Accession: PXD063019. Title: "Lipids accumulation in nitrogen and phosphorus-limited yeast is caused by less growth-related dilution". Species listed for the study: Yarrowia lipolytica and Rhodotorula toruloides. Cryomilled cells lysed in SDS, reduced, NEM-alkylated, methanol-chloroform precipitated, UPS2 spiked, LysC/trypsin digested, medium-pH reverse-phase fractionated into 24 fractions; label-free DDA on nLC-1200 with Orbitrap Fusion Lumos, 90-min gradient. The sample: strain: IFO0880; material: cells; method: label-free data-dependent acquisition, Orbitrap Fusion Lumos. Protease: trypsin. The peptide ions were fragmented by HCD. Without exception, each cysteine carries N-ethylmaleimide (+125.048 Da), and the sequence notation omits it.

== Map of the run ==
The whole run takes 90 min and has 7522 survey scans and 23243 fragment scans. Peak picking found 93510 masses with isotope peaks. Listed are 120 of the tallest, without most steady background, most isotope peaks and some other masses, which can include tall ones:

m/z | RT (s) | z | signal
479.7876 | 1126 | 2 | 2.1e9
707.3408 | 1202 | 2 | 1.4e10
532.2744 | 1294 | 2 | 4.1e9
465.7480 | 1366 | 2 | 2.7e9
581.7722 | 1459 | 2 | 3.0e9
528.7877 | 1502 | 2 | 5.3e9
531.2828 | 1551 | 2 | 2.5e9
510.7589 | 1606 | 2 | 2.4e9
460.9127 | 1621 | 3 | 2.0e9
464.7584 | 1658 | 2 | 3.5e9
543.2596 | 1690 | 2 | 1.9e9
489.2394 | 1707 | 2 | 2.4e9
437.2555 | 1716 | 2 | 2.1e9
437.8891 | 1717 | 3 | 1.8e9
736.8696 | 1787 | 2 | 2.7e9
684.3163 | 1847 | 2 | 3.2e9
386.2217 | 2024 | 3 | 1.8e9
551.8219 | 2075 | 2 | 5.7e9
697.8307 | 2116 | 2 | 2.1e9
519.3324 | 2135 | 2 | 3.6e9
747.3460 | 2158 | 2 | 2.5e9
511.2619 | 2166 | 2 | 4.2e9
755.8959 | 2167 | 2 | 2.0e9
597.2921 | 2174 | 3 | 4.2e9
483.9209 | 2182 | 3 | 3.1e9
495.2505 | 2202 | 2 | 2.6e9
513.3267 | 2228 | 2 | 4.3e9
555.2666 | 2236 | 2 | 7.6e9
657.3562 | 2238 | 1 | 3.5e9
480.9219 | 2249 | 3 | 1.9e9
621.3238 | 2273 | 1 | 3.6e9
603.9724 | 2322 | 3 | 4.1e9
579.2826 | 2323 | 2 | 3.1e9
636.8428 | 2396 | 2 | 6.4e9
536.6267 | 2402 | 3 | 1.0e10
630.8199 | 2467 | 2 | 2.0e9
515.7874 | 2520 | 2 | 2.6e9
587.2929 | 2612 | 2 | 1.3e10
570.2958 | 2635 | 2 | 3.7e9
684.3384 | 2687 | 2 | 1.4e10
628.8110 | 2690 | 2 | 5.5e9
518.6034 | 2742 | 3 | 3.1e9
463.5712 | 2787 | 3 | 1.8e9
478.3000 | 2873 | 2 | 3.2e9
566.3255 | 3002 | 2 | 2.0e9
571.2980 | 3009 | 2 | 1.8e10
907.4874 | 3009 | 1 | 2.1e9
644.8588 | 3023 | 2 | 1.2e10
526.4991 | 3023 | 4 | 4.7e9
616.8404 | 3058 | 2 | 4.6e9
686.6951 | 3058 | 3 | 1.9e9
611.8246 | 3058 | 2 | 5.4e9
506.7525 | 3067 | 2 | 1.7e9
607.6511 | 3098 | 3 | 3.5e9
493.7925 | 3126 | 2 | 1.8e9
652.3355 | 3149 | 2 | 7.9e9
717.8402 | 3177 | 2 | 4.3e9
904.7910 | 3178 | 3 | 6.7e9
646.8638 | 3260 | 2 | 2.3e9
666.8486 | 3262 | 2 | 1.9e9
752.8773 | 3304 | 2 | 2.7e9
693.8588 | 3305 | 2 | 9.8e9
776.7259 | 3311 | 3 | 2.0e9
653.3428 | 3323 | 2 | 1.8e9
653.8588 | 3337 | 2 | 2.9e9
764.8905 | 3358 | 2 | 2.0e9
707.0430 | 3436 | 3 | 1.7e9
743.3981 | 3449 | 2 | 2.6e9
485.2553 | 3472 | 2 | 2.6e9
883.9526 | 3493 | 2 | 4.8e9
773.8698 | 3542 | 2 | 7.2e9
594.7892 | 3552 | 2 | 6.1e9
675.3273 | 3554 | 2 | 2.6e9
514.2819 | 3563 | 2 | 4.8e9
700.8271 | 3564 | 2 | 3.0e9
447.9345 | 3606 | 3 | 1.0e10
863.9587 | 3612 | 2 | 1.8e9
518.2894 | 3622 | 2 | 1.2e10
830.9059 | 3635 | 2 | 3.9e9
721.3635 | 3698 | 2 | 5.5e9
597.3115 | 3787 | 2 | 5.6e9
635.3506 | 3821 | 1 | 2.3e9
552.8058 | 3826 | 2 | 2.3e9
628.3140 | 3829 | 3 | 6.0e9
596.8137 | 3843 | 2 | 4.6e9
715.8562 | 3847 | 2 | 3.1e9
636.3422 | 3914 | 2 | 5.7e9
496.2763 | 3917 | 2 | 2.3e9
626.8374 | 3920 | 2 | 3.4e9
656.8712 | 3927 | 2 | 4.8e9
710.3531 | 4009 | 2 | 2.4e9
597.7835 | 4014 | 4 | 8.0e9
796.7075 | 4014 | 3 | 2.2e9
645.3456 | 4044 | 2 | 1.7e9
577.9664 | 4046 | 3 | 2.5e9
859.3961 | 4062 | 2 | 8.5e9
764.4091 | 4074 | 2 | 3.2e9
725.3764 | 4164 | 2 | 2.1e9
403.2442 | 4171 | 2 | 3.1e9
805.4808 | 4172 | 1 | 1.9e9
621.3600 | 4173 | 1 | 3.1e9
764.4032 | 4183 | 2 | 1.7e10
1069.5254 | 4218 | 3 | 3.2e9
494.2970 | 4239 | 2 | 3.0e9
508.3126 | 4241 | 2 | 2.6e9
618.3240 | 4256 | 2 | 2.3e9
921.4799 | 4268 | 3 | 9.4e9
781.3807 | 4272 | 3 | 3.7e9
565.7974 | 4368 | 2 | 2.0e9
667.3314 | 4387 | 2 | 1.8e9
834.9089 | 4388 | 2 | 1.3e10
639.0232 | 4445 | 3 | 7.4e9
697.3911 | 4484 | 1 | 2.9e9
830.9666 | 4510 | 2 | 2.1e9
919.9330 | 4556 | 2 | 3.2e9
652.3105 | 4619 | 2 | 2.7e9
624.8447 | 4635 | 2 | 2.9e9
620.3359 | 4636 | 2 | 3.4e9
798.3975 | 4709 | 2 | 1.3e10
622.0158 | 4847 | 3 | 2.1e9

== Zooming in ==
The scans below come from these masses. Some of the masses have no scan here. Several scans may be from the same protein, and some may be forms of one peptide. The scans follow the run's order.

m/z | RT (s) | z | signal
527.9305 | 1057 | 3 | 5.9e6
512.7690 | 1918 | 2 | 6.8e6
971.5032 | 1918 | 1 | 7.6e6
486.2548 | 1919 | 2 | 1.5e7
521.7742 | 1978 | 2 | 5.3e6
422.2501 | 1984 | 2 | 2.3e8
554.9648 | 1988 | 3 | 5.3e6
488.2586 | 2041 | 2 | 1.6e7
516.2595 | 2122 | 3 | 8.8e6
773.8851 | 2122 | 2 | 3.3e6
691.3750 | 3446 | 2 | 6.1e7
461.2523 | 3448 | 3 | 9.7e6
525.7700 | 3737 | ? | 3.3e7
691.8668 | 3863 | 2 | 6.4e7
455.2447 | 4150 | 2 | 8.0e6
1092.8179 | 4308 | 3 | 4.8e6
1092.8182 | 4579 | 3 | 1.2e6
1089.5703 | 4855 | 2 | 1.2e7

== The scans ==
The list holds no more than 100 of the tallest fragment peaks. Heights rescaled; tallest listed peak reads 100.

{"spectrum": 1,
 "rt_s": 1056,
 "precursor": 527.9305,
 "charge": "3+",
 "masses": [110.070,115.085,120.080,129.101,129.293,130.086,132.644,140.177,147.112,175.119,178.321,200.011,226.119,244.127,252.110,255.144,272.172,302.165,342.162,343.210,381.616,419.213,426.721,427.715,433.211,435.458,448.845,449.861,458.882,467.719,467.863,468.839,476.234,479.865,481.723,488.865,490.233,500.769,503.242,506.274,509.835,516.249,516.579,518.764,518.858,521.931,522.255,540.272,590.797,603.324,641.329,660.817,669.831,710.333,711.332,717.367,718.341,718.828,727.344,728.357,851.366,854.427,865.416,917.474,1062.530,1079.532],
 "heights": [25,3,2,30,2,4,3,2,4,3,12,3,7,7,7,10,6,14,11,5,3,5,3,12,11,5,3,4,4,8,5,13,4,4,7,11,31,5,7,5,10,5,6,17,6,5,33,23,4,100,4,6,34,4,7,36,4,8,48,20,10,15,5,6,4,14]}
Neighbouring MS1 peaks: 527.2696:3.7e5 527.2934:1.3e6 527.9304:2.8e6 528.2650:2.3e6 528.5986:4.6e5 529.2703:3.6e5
Peak annotations: none
Best candidate: no confident match

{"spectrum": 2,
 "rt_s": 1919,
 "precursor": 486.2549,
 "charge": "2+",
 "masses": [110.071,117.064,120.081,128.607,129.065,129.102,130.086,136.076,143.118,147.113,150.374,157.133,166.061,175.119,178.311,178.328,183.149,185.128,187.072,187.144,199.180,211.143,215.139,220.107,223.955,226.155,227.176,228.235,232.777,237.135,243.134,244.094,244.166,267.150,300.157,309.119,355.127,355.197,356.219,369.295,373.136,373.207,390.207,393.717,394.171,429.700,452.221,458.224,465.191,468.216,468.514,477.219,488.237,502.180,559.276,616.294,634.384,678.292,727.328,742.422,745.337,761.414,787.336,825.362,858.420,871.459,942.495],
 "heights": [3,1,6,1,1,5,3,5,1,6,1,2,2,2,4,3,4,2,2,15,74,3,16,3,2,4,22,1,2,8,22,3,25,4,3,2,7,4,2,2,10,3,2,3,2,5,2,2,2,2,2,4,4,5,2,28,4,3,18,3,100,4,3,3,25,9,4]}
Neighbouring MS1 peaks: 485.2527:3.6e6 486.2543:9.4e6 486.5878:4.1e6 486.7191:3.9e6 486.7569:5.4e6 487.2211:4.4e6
Peak annotations:
internal GA: 129.065
y1-H2O: 129.102
y1-NH3: 130.086
y1: 147.113
internal EG: 187.072
a2: 199.180
internal IE-CO: 215.139
y2-H2O: 226.155
b2: 227.176
internal IE: 243.134
internal GAD: 244.094
y2: 244.166
internal IEG: 300.157
y3-H2O: 355.197
b3: 356.219
internal EGAD: 373.136
y3: 373.207
y4: 488.237
y5: 559.276
y6: 616.294
y7-H2O: 727.328
y7: 745.337
y8: 858.420
Best candidate: IIEGADEPK
Match confidence: 0.99
Other possibilities: none in contention
Source protein: BY PROTMAP: gi|472580335|gb|EMS18145.1| nucleosome assembly protein 1-like 1 [Rhodosporidium toruloides NP11] gi|647398398|emb|CDR42257.1| RHTO0S06e11760g2_1 [Rhodosporidium toruloides] (FGENESH: predicted gene_3.653, A0A0K3CGQ9)

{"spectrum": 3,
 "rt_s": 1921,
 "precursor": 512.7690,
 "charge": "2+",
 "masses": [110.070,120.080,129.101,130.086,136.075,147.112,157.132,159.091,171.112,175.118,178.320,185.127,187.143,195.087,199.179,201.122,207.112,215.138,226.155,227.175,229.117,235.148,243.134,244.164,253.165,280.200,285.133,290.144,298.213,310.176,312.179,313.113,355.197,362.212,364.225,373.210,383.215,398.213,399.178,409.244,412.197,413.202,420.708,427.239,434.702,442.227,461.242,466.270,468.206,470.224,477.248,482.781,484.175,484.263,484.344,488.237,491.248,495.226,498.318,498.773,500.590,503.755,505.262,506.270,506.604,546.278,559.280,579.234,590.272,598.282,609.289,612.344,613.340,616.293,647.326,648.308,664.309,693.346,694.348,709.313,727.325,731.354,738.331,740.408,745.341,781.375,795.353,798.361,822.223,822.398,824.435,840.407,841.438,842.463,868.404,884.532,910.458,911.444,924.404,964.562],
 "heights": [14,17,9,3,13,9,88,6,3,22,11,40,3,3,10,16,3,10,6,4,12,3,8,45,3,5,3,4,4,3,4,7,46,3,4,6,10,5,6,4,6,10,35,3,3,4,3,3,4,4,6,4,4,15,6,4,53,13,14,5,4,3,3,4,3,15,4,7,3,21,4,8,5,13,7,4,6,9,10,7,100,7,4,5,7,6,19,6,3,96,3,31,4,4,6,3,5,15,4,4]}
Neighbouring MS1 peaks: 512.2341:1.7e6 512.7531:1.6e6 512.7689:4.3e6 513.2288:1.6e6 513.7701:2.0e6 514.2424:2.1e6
Relative to scan 2, the neutral mass is about 53.03 Da heavier. The two peak together, so the shorter may have broken off the longer in the ion source. Shared peaks include scan 2's y1, y2, y3, y4, y5 and y6. Moved by the same mass: scan 2's b3 to 409.244 (b4 here).
Peak annotations:
y1-H2O: 129.101
y1-NH3: 130.086
y1: 147.112
a2: 157.132
b2: 185.127
internal II-CO: 199.179
y2-H2O: 226.155
internal II: 227.175
y2: 244.164
b3-H2O: 280.200
b3: 298.213
y3-H2O: 355.197
y3: 373.210
b4: 409.244
y8-NH3²⁺: 412.197
y8²⁺: 420.708
b5: 466.270
y4-H2O: 470.224
y9²⁺: 477.248
y4: 488.237
precursor-H2O²⁺: 503.755
y5: 559.280
y6-H2O: 598.282
y6: 616.293
y7-H2O: 709.313
y7: 727.325
b8: 781.375
y8-H2O: 822.398
y8: 840.407
Best candidate: AIIE(-18.01)GADEPK
Match confidence: 0.85
Other possibilities: none in contention
Source protein: BY PROTMAP: gi|472580335|gb|EMS18145.1| nucleosome assembly protein 1-like 1 [Rhodosporidium toruloides NP11] gi|647398398|emb|CDR42257.1| RHTO0S06e11760g2_1 [Rhodosporidium toruloides] (FGENESH: predicted gene_3.653, A0A0K3CGQ9)

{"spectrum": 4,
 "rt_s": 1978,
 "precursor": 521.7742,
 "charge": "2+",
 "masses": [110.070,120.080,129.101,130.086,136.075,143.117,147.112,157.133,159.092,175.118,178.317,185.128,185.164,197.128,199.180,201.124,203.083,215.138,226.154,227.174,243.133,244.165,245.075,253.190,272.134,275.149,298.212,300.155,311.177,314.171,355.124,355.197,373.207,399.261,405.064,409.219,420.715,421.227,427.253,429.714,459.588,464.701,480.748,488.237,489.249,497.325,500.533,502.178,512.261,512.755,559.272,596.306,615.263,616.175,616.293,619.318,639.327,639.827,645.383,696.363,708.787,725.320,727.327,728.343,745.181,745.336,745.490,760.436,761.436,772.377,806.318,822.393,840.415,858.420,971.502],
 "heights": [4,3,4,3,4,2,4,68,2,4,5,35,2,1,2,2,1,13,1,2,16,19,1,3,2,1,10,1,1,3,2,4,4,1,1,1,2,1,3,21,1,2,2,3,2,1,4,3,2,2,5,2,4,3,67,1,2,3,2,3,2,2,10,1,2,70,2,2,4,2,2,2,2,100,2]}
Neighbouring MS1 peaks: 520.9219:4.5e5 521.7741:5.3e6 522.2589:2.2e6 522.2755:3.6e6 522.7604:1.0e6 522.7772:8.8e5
Compared with scan 3, this peptide measures about 18.01 Da heavier. The peaks in common include that scan's b2, b3, y1, y2, y3, y4, y5 and y6. Shifted by that mass, divided by the ion's charge: that scan's b4 to 427.253, y7 to 745.336, y8 to 858.420, y8²⁺ to 429.714.
Peak annotations:
y1-H2O: 129.101
y1-NH3: 130.086
y1: 147.112
a2: 157.133
b2: 185.128
internal II-CO: 199.180
internal IE-CO: 215.138
y2-H2O: 226.154
internal II: 227.174
internal IE: 243.133
y2: 244.165
internal DE: 245.075
b3: 298.212
internal IEG: 300.155
y3-H2O: 355.197
y3: 373.207
a4: 399.261
b4: 427.253
y8²⁺: 429.714
y4: 488.237
y5: 559.272
y6: 616.293
y7-H2O: 727.327
y7: 745.336
y8-H2O: 840.415
y8: 858.420
y9: 971.502
Best candidate: AIIEGADEPK
Match confidence: 0.99
Other possibilities: none in contention
Source protein: BY PROTMAP: gi|472580335|gb|EMS18145.1| nucleosome assembly protein 1-like 1 [Rhodosporidium toruloides NP11] gi|647398398|emb|CDR42257.1| RHTO0S06e11760g2_1 [Rhodosporidium toruloides] (FGENESH: predicted gene_3.653, A0A0K3CGQ9)

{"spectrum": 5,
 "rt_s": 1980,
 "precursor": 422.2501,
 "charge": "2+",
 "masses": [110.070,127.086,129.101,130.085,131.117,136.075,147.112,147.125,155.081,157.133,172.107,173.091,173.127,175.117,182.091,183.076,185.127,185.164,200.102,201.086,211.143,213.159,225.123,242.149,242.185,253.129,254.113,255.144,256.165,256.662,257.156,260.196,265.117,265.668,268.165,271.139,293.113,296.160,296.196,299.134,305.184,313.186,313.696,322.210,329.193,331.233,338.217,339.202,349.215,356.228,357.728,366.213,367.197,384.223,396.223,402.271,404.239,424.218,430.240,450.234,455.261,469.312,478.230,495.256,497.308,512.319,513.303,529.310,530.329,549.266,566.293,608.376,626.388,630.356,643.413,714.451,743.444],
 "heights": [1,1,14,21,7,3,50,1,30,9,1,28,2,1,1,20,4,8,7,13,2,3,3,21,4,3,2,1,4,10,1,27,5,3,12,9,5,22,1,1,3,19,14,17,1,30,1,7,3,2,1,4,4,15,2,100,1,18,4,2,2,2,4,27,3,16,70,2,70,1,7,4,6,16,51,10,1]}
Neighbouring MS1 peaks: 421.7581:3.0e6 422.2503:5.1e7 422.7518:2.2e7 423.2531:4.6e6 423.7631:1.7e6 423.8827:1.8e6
Peak annotations:
y1-H2O: 129.101
y1-NH3: 130.085
y1: 147.112
internal AL-CO: 157.133
internal QA-CO: 172.107
a2: 173.091
b2-H2O: 183.076
internal AL: 185.127
internal QA: 200.102
b2: 201.086
internal LQ: 242.149
y2-H2O: 242.185
internal AAI: 256.165
y5-NH3²⁺: 257.156
y2: 260.196
y5²⁺: 265.668
internal QAA: 271.139
b3-H2O: 296.160
internal ALQ: 313.186
y6-NH3²⁺: 313.696
y6²⁺: 322.210
y3: 331.233
y7-NH3²⁺: 349.215
y7²⁺: 357.728
internal ALQA: 384.223
y4: 402.271
b4-H2O: 424.218
b5-H2O: 495.256
y5-NH3: 513.303
y5: 530.329
b6-H2O: 566.293
y6-NH3: 626.388
y6: 643.413
y7: 714.451
Best candidate: EALQAAIK
Match confidence: 0.50
Other possibilities: EAIQAALK (prob. 0.50)
Source protein: ATP synthase subunit delta, mitochondrial (Rt10032_c04g2105, A0A511KCK0)

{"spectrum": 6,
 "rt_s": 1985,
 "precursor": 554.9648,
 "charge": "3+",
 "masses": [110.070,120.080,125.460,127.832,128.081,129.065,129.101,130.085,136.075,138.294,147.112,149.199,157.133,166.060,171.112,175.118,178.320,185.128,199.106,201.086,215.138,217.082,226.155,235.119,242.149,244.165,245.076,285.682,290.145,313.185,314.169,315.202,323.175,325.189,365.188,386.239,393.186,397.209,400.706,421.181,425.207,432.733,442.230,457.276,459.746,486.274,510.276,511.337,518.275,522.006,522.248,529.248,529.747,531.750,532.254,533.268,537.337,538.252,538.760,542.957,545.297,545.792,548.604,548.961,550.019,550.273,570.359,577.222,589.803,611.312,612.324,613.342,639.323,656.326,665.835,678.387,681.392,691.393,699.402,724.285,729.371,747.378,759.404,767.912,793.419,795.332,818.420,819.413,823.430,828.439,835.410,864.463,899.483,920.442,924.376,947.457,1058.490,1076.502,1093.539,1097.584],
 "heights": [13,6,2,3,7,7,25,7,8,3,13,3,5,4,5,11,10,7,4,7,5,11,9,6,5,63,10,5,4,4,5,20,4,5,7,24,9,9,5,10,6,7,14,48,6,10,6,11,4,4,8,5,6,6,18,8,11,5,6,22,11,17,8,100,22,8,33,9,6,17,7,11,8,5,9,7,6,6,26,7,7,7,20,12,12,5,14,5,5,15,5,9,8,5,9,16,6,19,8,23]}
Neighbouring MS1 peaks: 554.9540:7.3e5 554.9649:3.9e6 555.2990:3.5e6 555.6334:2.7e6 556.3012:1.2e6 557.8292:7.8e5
Peak annotations:
immonium H: 110.070
y1-H2O: 129.101
y1-NH3: 130.085
y1: 147.112
internal LA-CO: 157.133
internal PT-CO: 171.112
internal LA: 185.128
internal PT: 199.106
internal AE: 201.086
y2-H2O: 226.155
y2: 244.165
y6²⁺: 285.682
internal ELA: 314.169
y3: 315.202
b6-H2O²⁺: 323.175
y4: 386.239
b4-NH3: 421.181
y5: 457.276
precursor-H2O³⁺: 548.961
y6: 570.359
y12²⁺: 613.342
b12²⁺: 639.323
b13-H2O²⁺: 665.835
y7-H2O: 681.392
y14²⁺: 691.393
y7: 699.402
b7-NH3: 747.378
y15-NH3²⁺: 759.404
y15²⁺: 767.912
b8-NH3: 818.420
y8: 828.439
y9: 899.483
b9-NH3: 947.457
b10-NH3: 1076.502
y11: 1097.584
Best candidate: QH(+15.99)GVKPTAEELAAAPK
Match confidence: 0.90
Other possibilities: none in contention
Source protein: BY PROTMAP: gi|472580335|gb|EMS18145.1| nucleosome assembly protein 1-like 1 [Rhodosporidium toruloides NP11] gi|647398398|emb|CDR42257.1| RHTO0S06e11760g2_1 [Rhodosporidium toruloides] (FGENESH: predicted gene_3.653, A0A0K3CGQ9)

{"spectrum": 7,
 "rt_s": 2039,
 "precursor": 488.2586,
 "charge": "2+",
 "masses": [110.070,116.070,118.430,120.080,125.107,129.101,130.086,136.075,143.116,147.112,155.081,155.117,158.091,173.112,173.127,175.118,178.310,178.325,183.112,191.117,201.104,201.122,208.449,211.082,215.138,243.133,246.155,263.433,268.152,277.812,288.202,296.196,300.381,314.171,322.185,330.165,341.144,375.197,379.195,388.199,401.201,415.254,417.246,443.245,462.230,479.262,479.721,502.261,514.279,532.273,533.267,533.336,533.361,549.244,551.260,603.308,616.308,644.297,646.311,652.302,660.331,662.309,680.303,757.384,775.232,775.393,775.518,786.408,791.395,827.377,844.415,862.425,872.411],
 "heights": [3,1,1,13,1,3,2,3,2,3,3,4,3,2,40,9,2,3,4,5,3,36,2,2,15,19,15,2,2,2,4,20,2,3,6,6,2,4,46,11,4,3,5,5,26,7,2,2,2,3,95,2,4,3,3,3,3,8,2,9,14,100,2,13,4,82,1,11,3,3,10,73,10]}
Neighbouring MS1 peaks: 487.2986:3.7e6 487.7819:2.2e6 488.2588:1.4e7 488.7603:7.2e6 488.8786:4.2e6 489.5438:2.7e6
Peak annotations:
y1-NH3: 158.091
a2: 173.127
y1: 175.118
b2-H2O: 183.112
b2: 201.122
internal LE-CO: 215.138
internal LE: 243.133
y2: 246.155
b3-H2O: 296.196
internal LEA: 314.171
internal SLE: 330.165
y3: 375.197
y7-H2O²⁺: 379.195
y7²⁺: 388.199
internal SLEA: 401.201
a4: 415.254
b4: 443.245
y4: 462.230
b5: 514.279
y5: 533.267
y6-H2O: 644.297
y6: 662.309
y7-H2O: 757.384
y7: 775.393
y8-H2O: 844.415
y8: 862.425
Best candidate: LSLEASEAR
Match confidence: 0.99
Other possibilities: none in contention
Source protein: Uncharacterized protein (FGENESH: predicted gene_8.30, A0A0K3CF39)

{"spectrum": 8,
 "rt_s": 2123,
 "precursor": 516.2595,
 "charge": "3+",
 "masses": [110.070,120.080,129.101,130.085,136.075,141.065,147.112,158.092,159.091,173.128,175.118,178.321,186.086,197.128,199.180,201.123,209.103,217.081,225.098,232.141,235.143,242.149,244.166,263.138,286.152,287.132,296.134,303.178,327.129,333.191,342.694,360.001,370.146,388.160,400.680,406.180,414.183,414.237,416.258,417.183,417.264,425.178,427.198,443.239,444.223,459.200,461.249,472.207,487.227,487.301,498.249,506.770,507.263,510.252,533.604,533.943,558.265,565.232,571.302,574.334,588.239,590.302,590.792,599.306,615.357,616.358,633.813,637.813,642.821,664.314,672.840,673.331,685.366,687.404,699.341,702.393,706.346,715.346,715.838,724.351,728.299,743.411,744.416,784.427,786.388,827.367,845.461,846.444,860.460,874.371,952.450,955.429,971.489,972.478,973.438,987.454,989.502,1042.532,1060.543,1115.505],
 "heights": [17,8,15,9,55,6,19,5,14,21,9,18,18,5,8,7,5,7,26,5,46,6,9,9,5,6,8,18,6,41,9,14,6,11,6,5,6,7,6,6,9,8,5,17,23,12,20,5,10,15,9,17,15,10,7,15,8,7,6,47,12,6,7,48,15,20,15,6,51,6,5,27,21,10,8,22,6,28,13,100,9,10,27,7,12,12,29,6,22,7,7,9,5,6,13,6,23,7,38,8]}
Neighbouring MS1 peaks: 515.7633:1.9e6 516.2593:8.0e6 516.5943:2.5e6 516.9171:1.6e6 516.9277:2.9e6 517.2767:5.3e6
Peak annotations:
immonium H: 110.070
y1-H2O: 129.101
y1-NH3: 130.085
immonium Y: 136.075
y1: 147.112
immonium W: 159.091
internal HA: 209.103
internal SH: 225.098
a2: 235.143
internal QI: 242.149
b2: 263.138
internal GTQ: 287.132
internal SHA: 296.134
y2: 333.191
internal YSH: 388.160
b8-H2O²⁺: 414.183
internal SHAE: 425.178
y3-H2O: 443.239
y3-NH3: 444.223
internal YSHA: 459.200
y3: 461.249
b4: 487.227
precursor-H2O³⁺: 510.252
b5: 558.265
y4: 574.334
y10-H2O²⁺: 590.302
y10-NH3²⁺: 590.792
y10²⁺: 599.306
y11-H2O²⁺: 633.813
y11²⁺: 642.821
y5-NH3: 685.366
y5: 702.393
y12-H2O²⁺: 715.346
y12-NH3²⁺: 715.838
y12²⁺: 724.351
b8-H2O: 827.367
y7: 860.460
b9-H2O: 955.429
y8-H2O: 971.489
y8-NH3: 972.478
b9: 973.438
y8: 989.502
y9-H2O: 1042.532
y9: 1060.543
Best candidate: VYSHAEGTQIQWK
Match confidence: 0.99
Other possibilities: none in contention
Source protein: BY PROTMAP: gi|472580335|gb|EMS18145.1| nucleosome assembly protein 1-like 1 [Rhodosporidium toruloides NP11] gi|647398398|emb|CDR42257.1| RHTO0S06e11760g2_1 [Rhodosporidium toruloides] (FGENESH: predicted gene_3.653, A0A0K3CGQ9)

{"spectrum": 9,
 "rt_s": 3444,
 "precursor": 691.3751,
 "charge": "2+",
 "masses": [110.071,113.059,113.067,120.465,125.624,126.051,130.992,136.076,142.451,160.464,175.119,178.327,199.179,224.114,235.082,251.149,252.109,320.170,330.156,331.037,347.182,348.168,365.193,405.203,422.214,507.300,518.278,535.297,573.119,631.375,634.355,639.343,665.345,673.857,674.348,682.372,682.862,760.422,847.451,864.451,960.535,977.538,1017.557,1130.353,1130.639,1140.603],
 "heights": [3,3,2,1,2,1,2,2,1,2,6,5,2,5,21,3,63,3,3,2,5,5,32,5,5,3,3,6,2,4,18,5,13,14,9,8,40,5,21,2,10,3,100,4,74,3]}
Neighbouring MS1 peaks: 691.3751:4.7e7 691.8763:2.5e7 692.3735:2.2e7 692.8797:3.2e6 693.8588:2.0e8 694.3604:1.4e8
Peak annotations:
immonium H: 110.071
y1: 175.119
a2: 224.114
b2-NH3: 235.082
internal HL: 251.149
b2: 252.109
b3-H2O: 347.182
b3-NH3: 348.168
b3: 365.193
y3: 405.203
b4: 422.214
a5: 507.300
b5: 535.297
y5: 631.375
y11²⁺: 634.355
precursor-H2O²⁺: 682.372
precursor-NH3²⁺: 682.862
y6: 760.422
y7: 847.451
b8: 864.451
y8: 960.535
b9: 977.538
y9: 1017.557
y10: 1130.639
Best candidate: NHLGLSELITER
Match confidence: 0.99
Other possibilities: none in contention
Source protein: BY PROTMAP: gi|472580335|gb|EMS18145.1| nucleosome assembly protein 1-like 1 [Rhodosporidium toruloides NP11] gi|647398398|emb|CDR42257.1| RHTO0S06e11760g2_1 [Rhodosporidium toruloides] (FGENESH: predicted gene_3.653, A0A0K3CGQ9)

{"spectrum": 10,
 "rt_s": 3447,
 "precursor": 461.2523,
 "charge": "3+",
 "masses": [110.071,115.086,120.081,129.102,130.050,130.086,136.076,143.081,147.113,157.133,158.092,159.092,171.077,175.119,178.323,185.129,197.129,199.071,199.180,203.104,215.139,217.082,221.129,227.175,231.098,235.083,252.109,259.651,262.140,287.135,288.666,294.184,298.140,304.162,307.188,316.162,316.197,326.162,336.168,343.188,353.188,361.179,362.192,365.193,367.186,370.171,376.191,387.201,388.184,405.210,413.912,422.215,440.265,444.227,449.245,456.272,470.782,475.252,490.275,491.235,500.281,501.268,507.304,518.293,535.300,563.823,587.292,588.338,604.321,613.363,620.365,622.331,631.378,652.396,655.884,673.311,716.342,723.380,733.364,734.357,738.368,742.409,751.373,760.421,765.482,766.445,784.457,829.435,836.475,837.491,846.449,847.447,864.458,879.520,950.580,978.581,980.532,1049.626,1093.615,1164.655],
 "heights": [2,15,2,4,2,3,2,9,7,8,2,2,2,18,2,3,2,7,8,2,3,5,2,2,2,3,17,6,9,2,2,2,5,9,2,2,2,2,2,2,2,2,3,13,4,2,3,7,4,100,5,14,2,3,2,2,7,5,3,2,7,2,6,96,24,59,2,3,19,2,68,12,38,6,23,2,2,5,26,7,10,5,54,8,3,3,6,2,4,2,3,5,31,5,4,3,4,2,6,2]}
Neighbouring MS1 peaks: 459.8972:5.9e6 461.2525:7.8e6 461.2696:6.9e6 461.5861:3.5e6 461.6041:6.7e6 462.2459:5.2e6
Same neutral mass as scan 9, in a different charge state and at about the same time. Recurring here: scan 9's b4, b5, b8, y1, y3, y5, y6 and y7.
Peak annotations:
immonium H: 110.071
y1-NH3: 158.092
y1: 175.119
internal IT-H2O: 197.129
internal SE-H2O: 199.071
internal LI-CO: 199.180
internal TE-CO: 203.104
internal IT: 215.139
internal SE: 217.082
internal LI: 227.175
internal TE: 231.098
b2-NH3: 235.083
b2: 252.109
y4²⁺: 259.651
y2-NH3: 287.135
y2: 304.162
y5-H2O²⁺: 307.188
b3: 365.193
b7-H2O²⁺: 367.186
b7²⁺: 376.191
y3-H2O: 387.201
y3-NH3: 388.184
y3: 405.210
b4: 422.215
y4-H2O: 500.281
y4-NH3: 501.268
a5: 507.304
y4: 518.293
b5: 535.300
b11²⁺: 604.321
y5-H2O: 613.363
b6: 622.331
y5: 631.378
a7: 723.380
b7-H2O: 733.364
y6-H2O: 742.409
b7: 751.373
y6: 760.421
y7-H2O: 829.435
b8-H2O: 846.449
y7: 847.447
b8: 864.458
Best candidate: NHLGLSELITER
Match confidence: 0.99
Other possibilities: none in contention
Source protein: BY PROTMAP: gi|472580335|gb|EMS18145.1| nucleosome assembly protein 1-like 1 [Rhodosporidium toruloides NP11] gi|647398398|emb|CDR42257.1| RHTO0S06e11760g2_1 [Rhodosporidium toruloides] (FGENESH: predicted gene_3.653, A0A0K3CGQ9)

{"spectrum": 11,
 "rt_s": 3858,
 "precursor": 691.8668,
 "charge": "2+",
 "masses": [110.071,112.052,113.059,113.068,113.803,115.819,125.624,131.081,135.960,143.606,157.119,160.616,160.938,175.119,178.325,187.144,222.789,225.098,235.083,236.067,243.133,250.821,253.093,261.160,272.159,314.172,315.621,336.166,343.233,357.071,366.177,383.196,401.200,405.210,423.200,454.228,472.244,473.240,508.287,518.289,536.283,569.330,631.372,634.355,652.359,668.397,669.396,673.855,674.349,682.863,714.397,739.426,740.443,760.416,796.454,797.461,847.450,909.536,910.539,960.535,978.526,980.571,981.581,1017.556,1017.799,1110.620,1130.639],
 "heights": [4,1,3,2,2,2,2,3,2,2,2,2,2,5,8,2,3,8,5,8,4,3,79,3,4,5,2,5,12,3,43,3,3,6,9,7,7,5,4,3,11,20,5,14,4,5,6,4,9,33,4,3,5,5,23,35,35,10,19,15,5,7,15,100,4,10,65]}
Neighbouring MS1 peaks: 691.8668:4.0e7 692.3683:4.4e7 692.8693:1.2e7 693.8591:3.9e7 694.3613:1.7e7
Compared with scan 9, the neutral mass is about 0.98 Da heavier. Recurring here: scan 9's y3, y5, y6, y7, y8, y9, y10 and y11²⁺. Moved by the same mass: scan 9's b2 to 253.093, b3 to 366.177, b4 to 423.200, b5 to 536.283, b9 to 978.526.
Peak annotations:
immonium H: 110.071
y1: 175.119
a2: 225.098
b2-H2O: 235.083
b2-NH3: 236.067
internal EL: 243.133
b2: 253.093
b3: 366.177
y3: 405.210
b4: 423.200
a5: 508.287
y4: 518.289
b5: 536.283
y5: 631.372
y11²⁺: 634.355
precursor-H2O²⁺: 682.863
y6: 760.416
y7: 847.450
y8: 960.535
b9: 978.526
y9: 1017.556
y10: 1130.639
Best candidate: N(+0.98)HLGLSELITER
Match confidence: 0.99
Other possibilities: none in contention
Source protein: BY PROTMAP: gi|472580335|gb|EMS18145.1| nucleosome assembly protein 1-like 1 [Rhodosporidium toruloides NP11] gi|647398398|emb|CDR42257.1| RHTO0S06e11760g2_1 [Rhodosporidium toruloides] (FGENESH: predicted gene_3.653, A0A0K3CGQ9)

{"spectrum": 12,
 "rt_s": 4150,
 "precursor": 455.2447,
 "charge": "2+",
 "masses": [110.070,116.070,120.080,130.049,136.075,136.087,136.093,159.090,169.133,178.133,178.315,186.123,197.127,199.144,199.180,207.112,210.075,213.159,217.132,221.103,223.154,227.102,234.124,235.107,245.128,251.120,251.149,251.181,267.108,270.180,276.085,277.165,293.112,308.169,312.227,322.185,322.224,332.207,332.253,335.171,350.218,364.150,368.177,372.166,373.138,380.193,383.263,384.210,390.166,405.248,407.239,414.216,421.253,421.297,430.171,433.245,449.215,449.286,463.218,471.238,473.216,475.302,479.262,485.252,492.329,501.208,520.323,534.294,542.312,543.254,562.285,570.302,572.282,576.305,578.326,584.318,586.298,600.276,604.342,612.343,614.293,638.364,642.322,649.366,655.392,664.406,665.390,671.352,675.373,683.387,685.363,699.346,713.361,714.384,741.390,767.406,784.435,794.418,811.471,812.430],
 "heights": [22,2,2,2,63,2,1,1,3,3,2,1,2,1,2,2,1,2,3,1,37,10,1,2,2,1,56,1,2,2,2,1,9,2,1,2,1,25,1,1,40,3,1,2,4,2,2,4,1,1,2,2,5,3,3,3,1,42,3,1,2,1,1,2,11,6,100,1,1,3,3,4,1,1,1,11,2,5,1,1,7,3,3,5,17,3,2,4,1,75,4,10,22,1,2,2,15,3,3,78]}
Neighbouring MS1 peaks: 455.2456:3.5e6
Peak annotations: none
Best candidate: no confident match

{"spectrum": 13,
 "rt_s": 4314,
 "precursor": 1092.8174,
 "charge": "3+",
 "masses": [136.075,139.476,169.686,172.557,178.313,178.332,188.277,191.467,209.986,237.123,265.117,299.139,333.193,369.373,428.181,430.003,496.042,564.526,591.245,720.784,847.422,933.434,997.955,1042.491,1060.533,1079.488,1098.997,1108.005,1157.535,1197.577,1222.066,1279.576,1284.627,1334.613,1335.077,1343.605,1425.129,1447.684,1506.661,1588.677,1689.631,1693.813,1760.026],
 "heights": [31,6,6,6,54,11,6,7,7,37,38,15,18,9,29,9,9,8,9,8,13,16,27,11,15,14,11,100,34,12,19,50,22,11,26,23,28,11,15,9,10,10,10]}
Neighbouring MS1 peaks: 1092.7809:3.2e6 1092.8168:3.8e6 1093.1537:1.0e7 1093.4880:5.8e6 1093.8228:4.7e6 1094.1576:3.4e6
Peak annotations:
immonium Y: 136.075
a2: 237.123
b2: 265.117
y2: 333.193
b3: 428.181
b4: 591.245
y14²⁺: 847.422
y16²⁺: 933.434
y17²⁺: 997.955
y9: 1060.533
y18²⁺: 1079.488
y19-H2O²⁺: 1098.997
y19²⁺: 1108.005
y20²⁺: 1157.535
y21²⁺: 1222.066
y22²⁺: 1279.576
y11: 1284.627
y23-H2O²⁺: 1334.613
y23-NH3²⁺: 1335.077
y23²⁺: 1343.605
y24²⁺: 1425.129
y12: 1447.684
y25²⁺: 1506.661
y14: 1693.813
Best candidate: TYYYQDEVGYEGDFVYSHAEGTQIQWK
Match confidence: 0.99
Other possibilities: none in contention
Source protein: BY PROTMAP: gi|472580335|gb|EMS18145.1| nucleosome assembly protein 1-like 1 [Rhodosporidium toruloides NP11] gi|647398398|emb|CDR42257.1| RHTO0S06e11760g2_1 [Rhodosporidium toruloides] (FGENESH: predicted gene_3.653, A0A0K3CGQ9)

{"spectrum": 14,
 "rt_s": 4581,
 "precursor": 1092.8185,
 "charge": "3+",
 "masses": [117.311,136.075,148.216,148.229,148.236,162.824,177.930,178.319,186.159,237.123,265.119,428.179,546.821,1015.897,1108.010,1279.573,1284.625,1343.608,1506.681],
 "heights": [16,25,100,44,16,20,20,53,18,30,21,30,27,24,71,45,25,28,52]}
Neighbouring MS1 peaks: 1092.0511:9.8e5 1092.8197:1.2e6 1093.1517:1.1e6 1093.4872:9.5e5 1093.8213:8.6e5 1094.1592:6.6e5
Same precursor as scan 13, but 4 min later. The peaks in common include that scan's b2, b3, y11, y19²⁺, y22²⁺, y23²⁺ and y25²⁺.
Peak annotations:
immonium Y: 136.075
a2: 237.123
b2: 265.119
b3: 428.179
y19²⁺: 1108.010
y22²⁺: 1279.573
y11: 1284.625
y23²⁺: 1343.608
y25²⁺: 1506.681
Best candidate: TYYYQDEVGYEGDFVYSHAEGTQIQWK
Match confidence: 0.60
Other possibilities: none in contention
Source protein: BY PROTMAP: gi|472580335|gb|EMS18145.1| nucleosome assembly protein 1-like 1 [Rhodosporidium toruloides NP11] gi|647398398|emb|CDR42257.1| RHTO0S06e11760g2_1 [Rhodosporidium toruloides] (FGENESH: predicted gene_3.653, A0A0K3CGQ9), if the peptide is right

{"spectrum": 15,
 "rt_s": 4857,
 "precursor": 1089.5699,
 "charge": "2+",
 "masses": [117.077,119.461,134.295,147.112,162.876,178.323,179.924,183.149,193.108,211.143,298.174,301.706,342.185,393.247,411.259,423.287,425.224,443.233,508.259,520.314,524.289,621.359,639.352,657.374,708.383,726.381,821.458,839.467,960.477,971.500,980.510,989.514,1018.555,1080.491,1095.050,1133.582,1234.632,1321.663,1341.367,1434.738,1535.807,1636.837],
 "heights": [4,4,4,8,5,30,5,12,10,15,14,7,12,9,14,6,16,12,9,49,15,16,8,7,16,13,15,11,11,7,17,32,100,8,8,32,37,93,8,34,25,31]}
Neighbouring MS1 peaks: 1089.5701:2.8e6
Peak annotations:
y1: 147.112
internal LP-CO: 183.149
internal LP: 211.143
b3: 298.174
internal PLM: 342.185
b4-H2O: 393.247
b4: 411.259
internal PLMT: 443.233
y4: 520.314
b5-H2O: 524.289
y5: 621.359
b7-H2O: 726.381
b8-H2O: 839.467
y18-H2O²⁺: 980.510
y18²⁺: 989.514
y9: 1018.555
y10: 1133.582
y11: 1234.632
y12: 1321.663
y13: 1434.738
y14: 1535.807
y15: 1636.837
Best candidate: SLPLMTTLSTDPAQTTPYIK
Match confidence: 0.50
Other possibilities: SIPLMTTLSTDPAQTTPYIK (prob. 0.50)
Source protein: BY PROTMAP: gi|472588676|gb|EMS26148.1| tubulin/FtsZ, GTPase domain containing protein [Rhodosporidium toruloides NP11] gi|647396465|emb|CDR38694.1| RHTO0S03e12266g1_1 [Rhodosporidium toruloides] (FGENESH: predicted gene_17.37, A0A0K3CQQ7)

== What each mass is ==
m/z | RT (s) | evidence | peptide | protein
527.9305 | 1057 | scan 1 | no label | -
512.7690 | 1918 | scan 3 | AIIE(-18.01)GADEPK | BY PROTMAP: gi|472580335|gb|EMS18145.1| nucleosome assembly protein 1-like 1 [Rhodosporidium toruloides NP11] gi|647398398|emb|CDR42257.1| RHTO0S06e11760g2_1 [Rhodosporidium toruloides] (A0A0K3CGQ9)
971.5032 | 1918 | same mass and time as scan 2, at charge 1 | IIEGADEPK | BY PROTMAP: gi|472580335|gb|EMS18145.1| nucleosome assembly protein 1-like 1 [Rhodosporidium toruloides NP11] gi|647398398|emb|CDR42257.1| RHTO0S06e11760g2_1 [Rhodosporidium toruloides] (A0A0K3CGQ9)
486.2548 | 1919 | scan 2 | IIEGADEPK | BY PROTMAP: gi|472580335|gb|EMS18145.1| nucleosome assembly protein 1-like 1 [Rhodosporidium toruloides NP11] gi|647398398|emb|CDR42257.1| RHTO0S06e11760g2_1 [Rhodosporidium toruloides] (A0A0K3CGQ9)
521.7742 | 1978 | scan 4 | AIIEGADEPK | BY PROTMAP: gi|472580335|gb|EMS18145.1| nucleosome assembly protein 1-like 1 [Rhodosporidium toruloides NP11] gi|647398398|emb|CDR42257.1| RHTO0S06e11760g2_1 [Rhodosporidium toruloides] (A0A0K3CGQ9)
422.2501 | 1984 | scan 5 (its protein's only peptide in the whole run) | EALQAAIK (I or L uncertain) | ATP synthase subunit delta, mitochondrial (A0A511KCK0) (rests on one peptide)
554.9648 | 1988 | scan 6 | QH(+15.99)GVKPTAEELAAAPK | BY PROTMAP: gi|472580335|gb|EMS18145.1| nucleosome assembly protein 1-like 1 [Rhodosporidium toruloides NP11] gi|647398398|emb|CDR42257.1| RHTO0S06e11760g2_1 [Rhodosporidium toruloides] (A0A0K3CGQ9)
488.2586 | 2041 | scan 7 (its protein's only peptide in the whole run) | LSLEASEAR | Uncharacterized protein (A0A0K3CF39) (rests on one peptide)
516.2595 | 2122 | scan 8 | VYSHAEGTQIQWK | BY PROTMAP: gi|472580335|gb|EMS18145.1| nucleosome assembly protein 1-like 1 [Rhodosporidium toruloides NP11] gi|647398398|emb|CDR42257.1| RHTO0S06e11760g2_1 [Rhodosporidium toruloides] (A0A0K3CGQ9)
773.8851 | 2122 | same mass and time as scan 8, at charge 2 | VYSHAEGTQIQWK | BY PROTMAP: gi|472580335|gb|EMS18145.1| nucleosome assembly protein 1-like 1 [Rhodosporidium toruloides NP11] gi|647398398|emb|CDR42257.1| RHTO0S06e11760g2_1 [Rhodosporidium toruloides] (A0A0K3CGQ9)
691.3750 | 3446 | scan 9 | NHLGLSELITER | BY PROTMAP: gi|472580335|gb|EMS18145.1| nucleosome assembly protein 1-like 1 [Rhodosporidium toruloides NP11] gi|647398398|emb|CDR42257.1| RHTO0S06e11760g2_1 [Rhodosporidium toruloides] (A0A0K3CGQ9)
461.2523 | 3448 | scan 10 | NHLGLSELITER | BY PROTMAP: gi|472580335|gb|EMS18145.1| nucleosome assembly protein 1-like 1 [Rhodosporidium toruloides NP11] gi|647398398|emb|CDR42257.1| RHTO0S06e11760g2_1 [Rhodosporidium toruloides] (A0A0K3CGQ9)
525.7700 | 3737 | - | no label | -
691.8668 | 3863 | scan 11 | N(+0.98)HLGLSELITER | BY PROTMAP: gi|472580335|gb|EMS18145.1| nucleosome assembly protein 1-like 1 [Rhodosporidium toruloides NP11] gi|647398398|emb|CDR42257.1| RHTO0S06e11760g2_1 [Rhodosporidium toruloides] (A0A0K3CGQ9)
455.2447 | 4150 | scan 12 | no label | -
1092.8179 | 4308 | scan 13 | TYYYQDEVGYEGDFVYSHAEGTQIQWK | BY PROTMAP: gi|472580335|gb|EMS18145.1| nucleosome assembly protein 1-like 1 [Rhodosporidium toruloides NP11] gi|647398398|emb|CDR42257.1| RHTO0S06e11760g2_1 [Rhodosporidium toruloides] (A0A0K3CGQ9)
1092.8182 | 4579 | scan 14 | TYYYQDEVGYEGDFVYSHAEGTQIQWK (uncertain) | BY PROTMAP: gi|472580335|gb|EMS18145.1| nucleosome assembly protein 1-like 1 [Rhodosporidium toruloides NP11] gi|647398398|emb|CDR42257.1| RHTO0S06e11760g2_1 [Rhodosporidium toruloides] (A0A0K3CGQ9), if the peptide is right
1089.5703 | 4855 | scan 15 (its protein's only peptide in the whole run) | SLPLMTTLSTDPAQTTPYIK (I or L uncertain) | BY PROTMAP: gi|472588676|gb|EMS26148.1| tubulin/FtsZ, GTPase domain containing protein [Rhodosporidium toruloides NP11] gi|647396465|emb|CDR38694.1| RHTO0S03e12266g1_1 [Rhodosporidium toruloides] (A0A0K3CQQ7) (rests on one peptide)

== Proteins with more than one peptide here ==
- Scans 2, 3, 4, 6, 8, 9, 10, 11 and 13: 6 peptides of BY PROTMAP: gi|472580335|gb|EMS18145.1| nucleosome assembly protein 1-like 1 [Rhodosporidium toruloides NP11] gi|647398398|emb|CDR42257.1| RHTO0S06e11760g2_1 [Rhodosporidium toruloides] (FGENESH: predicted gene_3.653, A0A0K3CGQ9). These scans cover residues 143-152, 187-202, 214-225 and 270-296 of its 436 residues. Scan 14 may belong here too.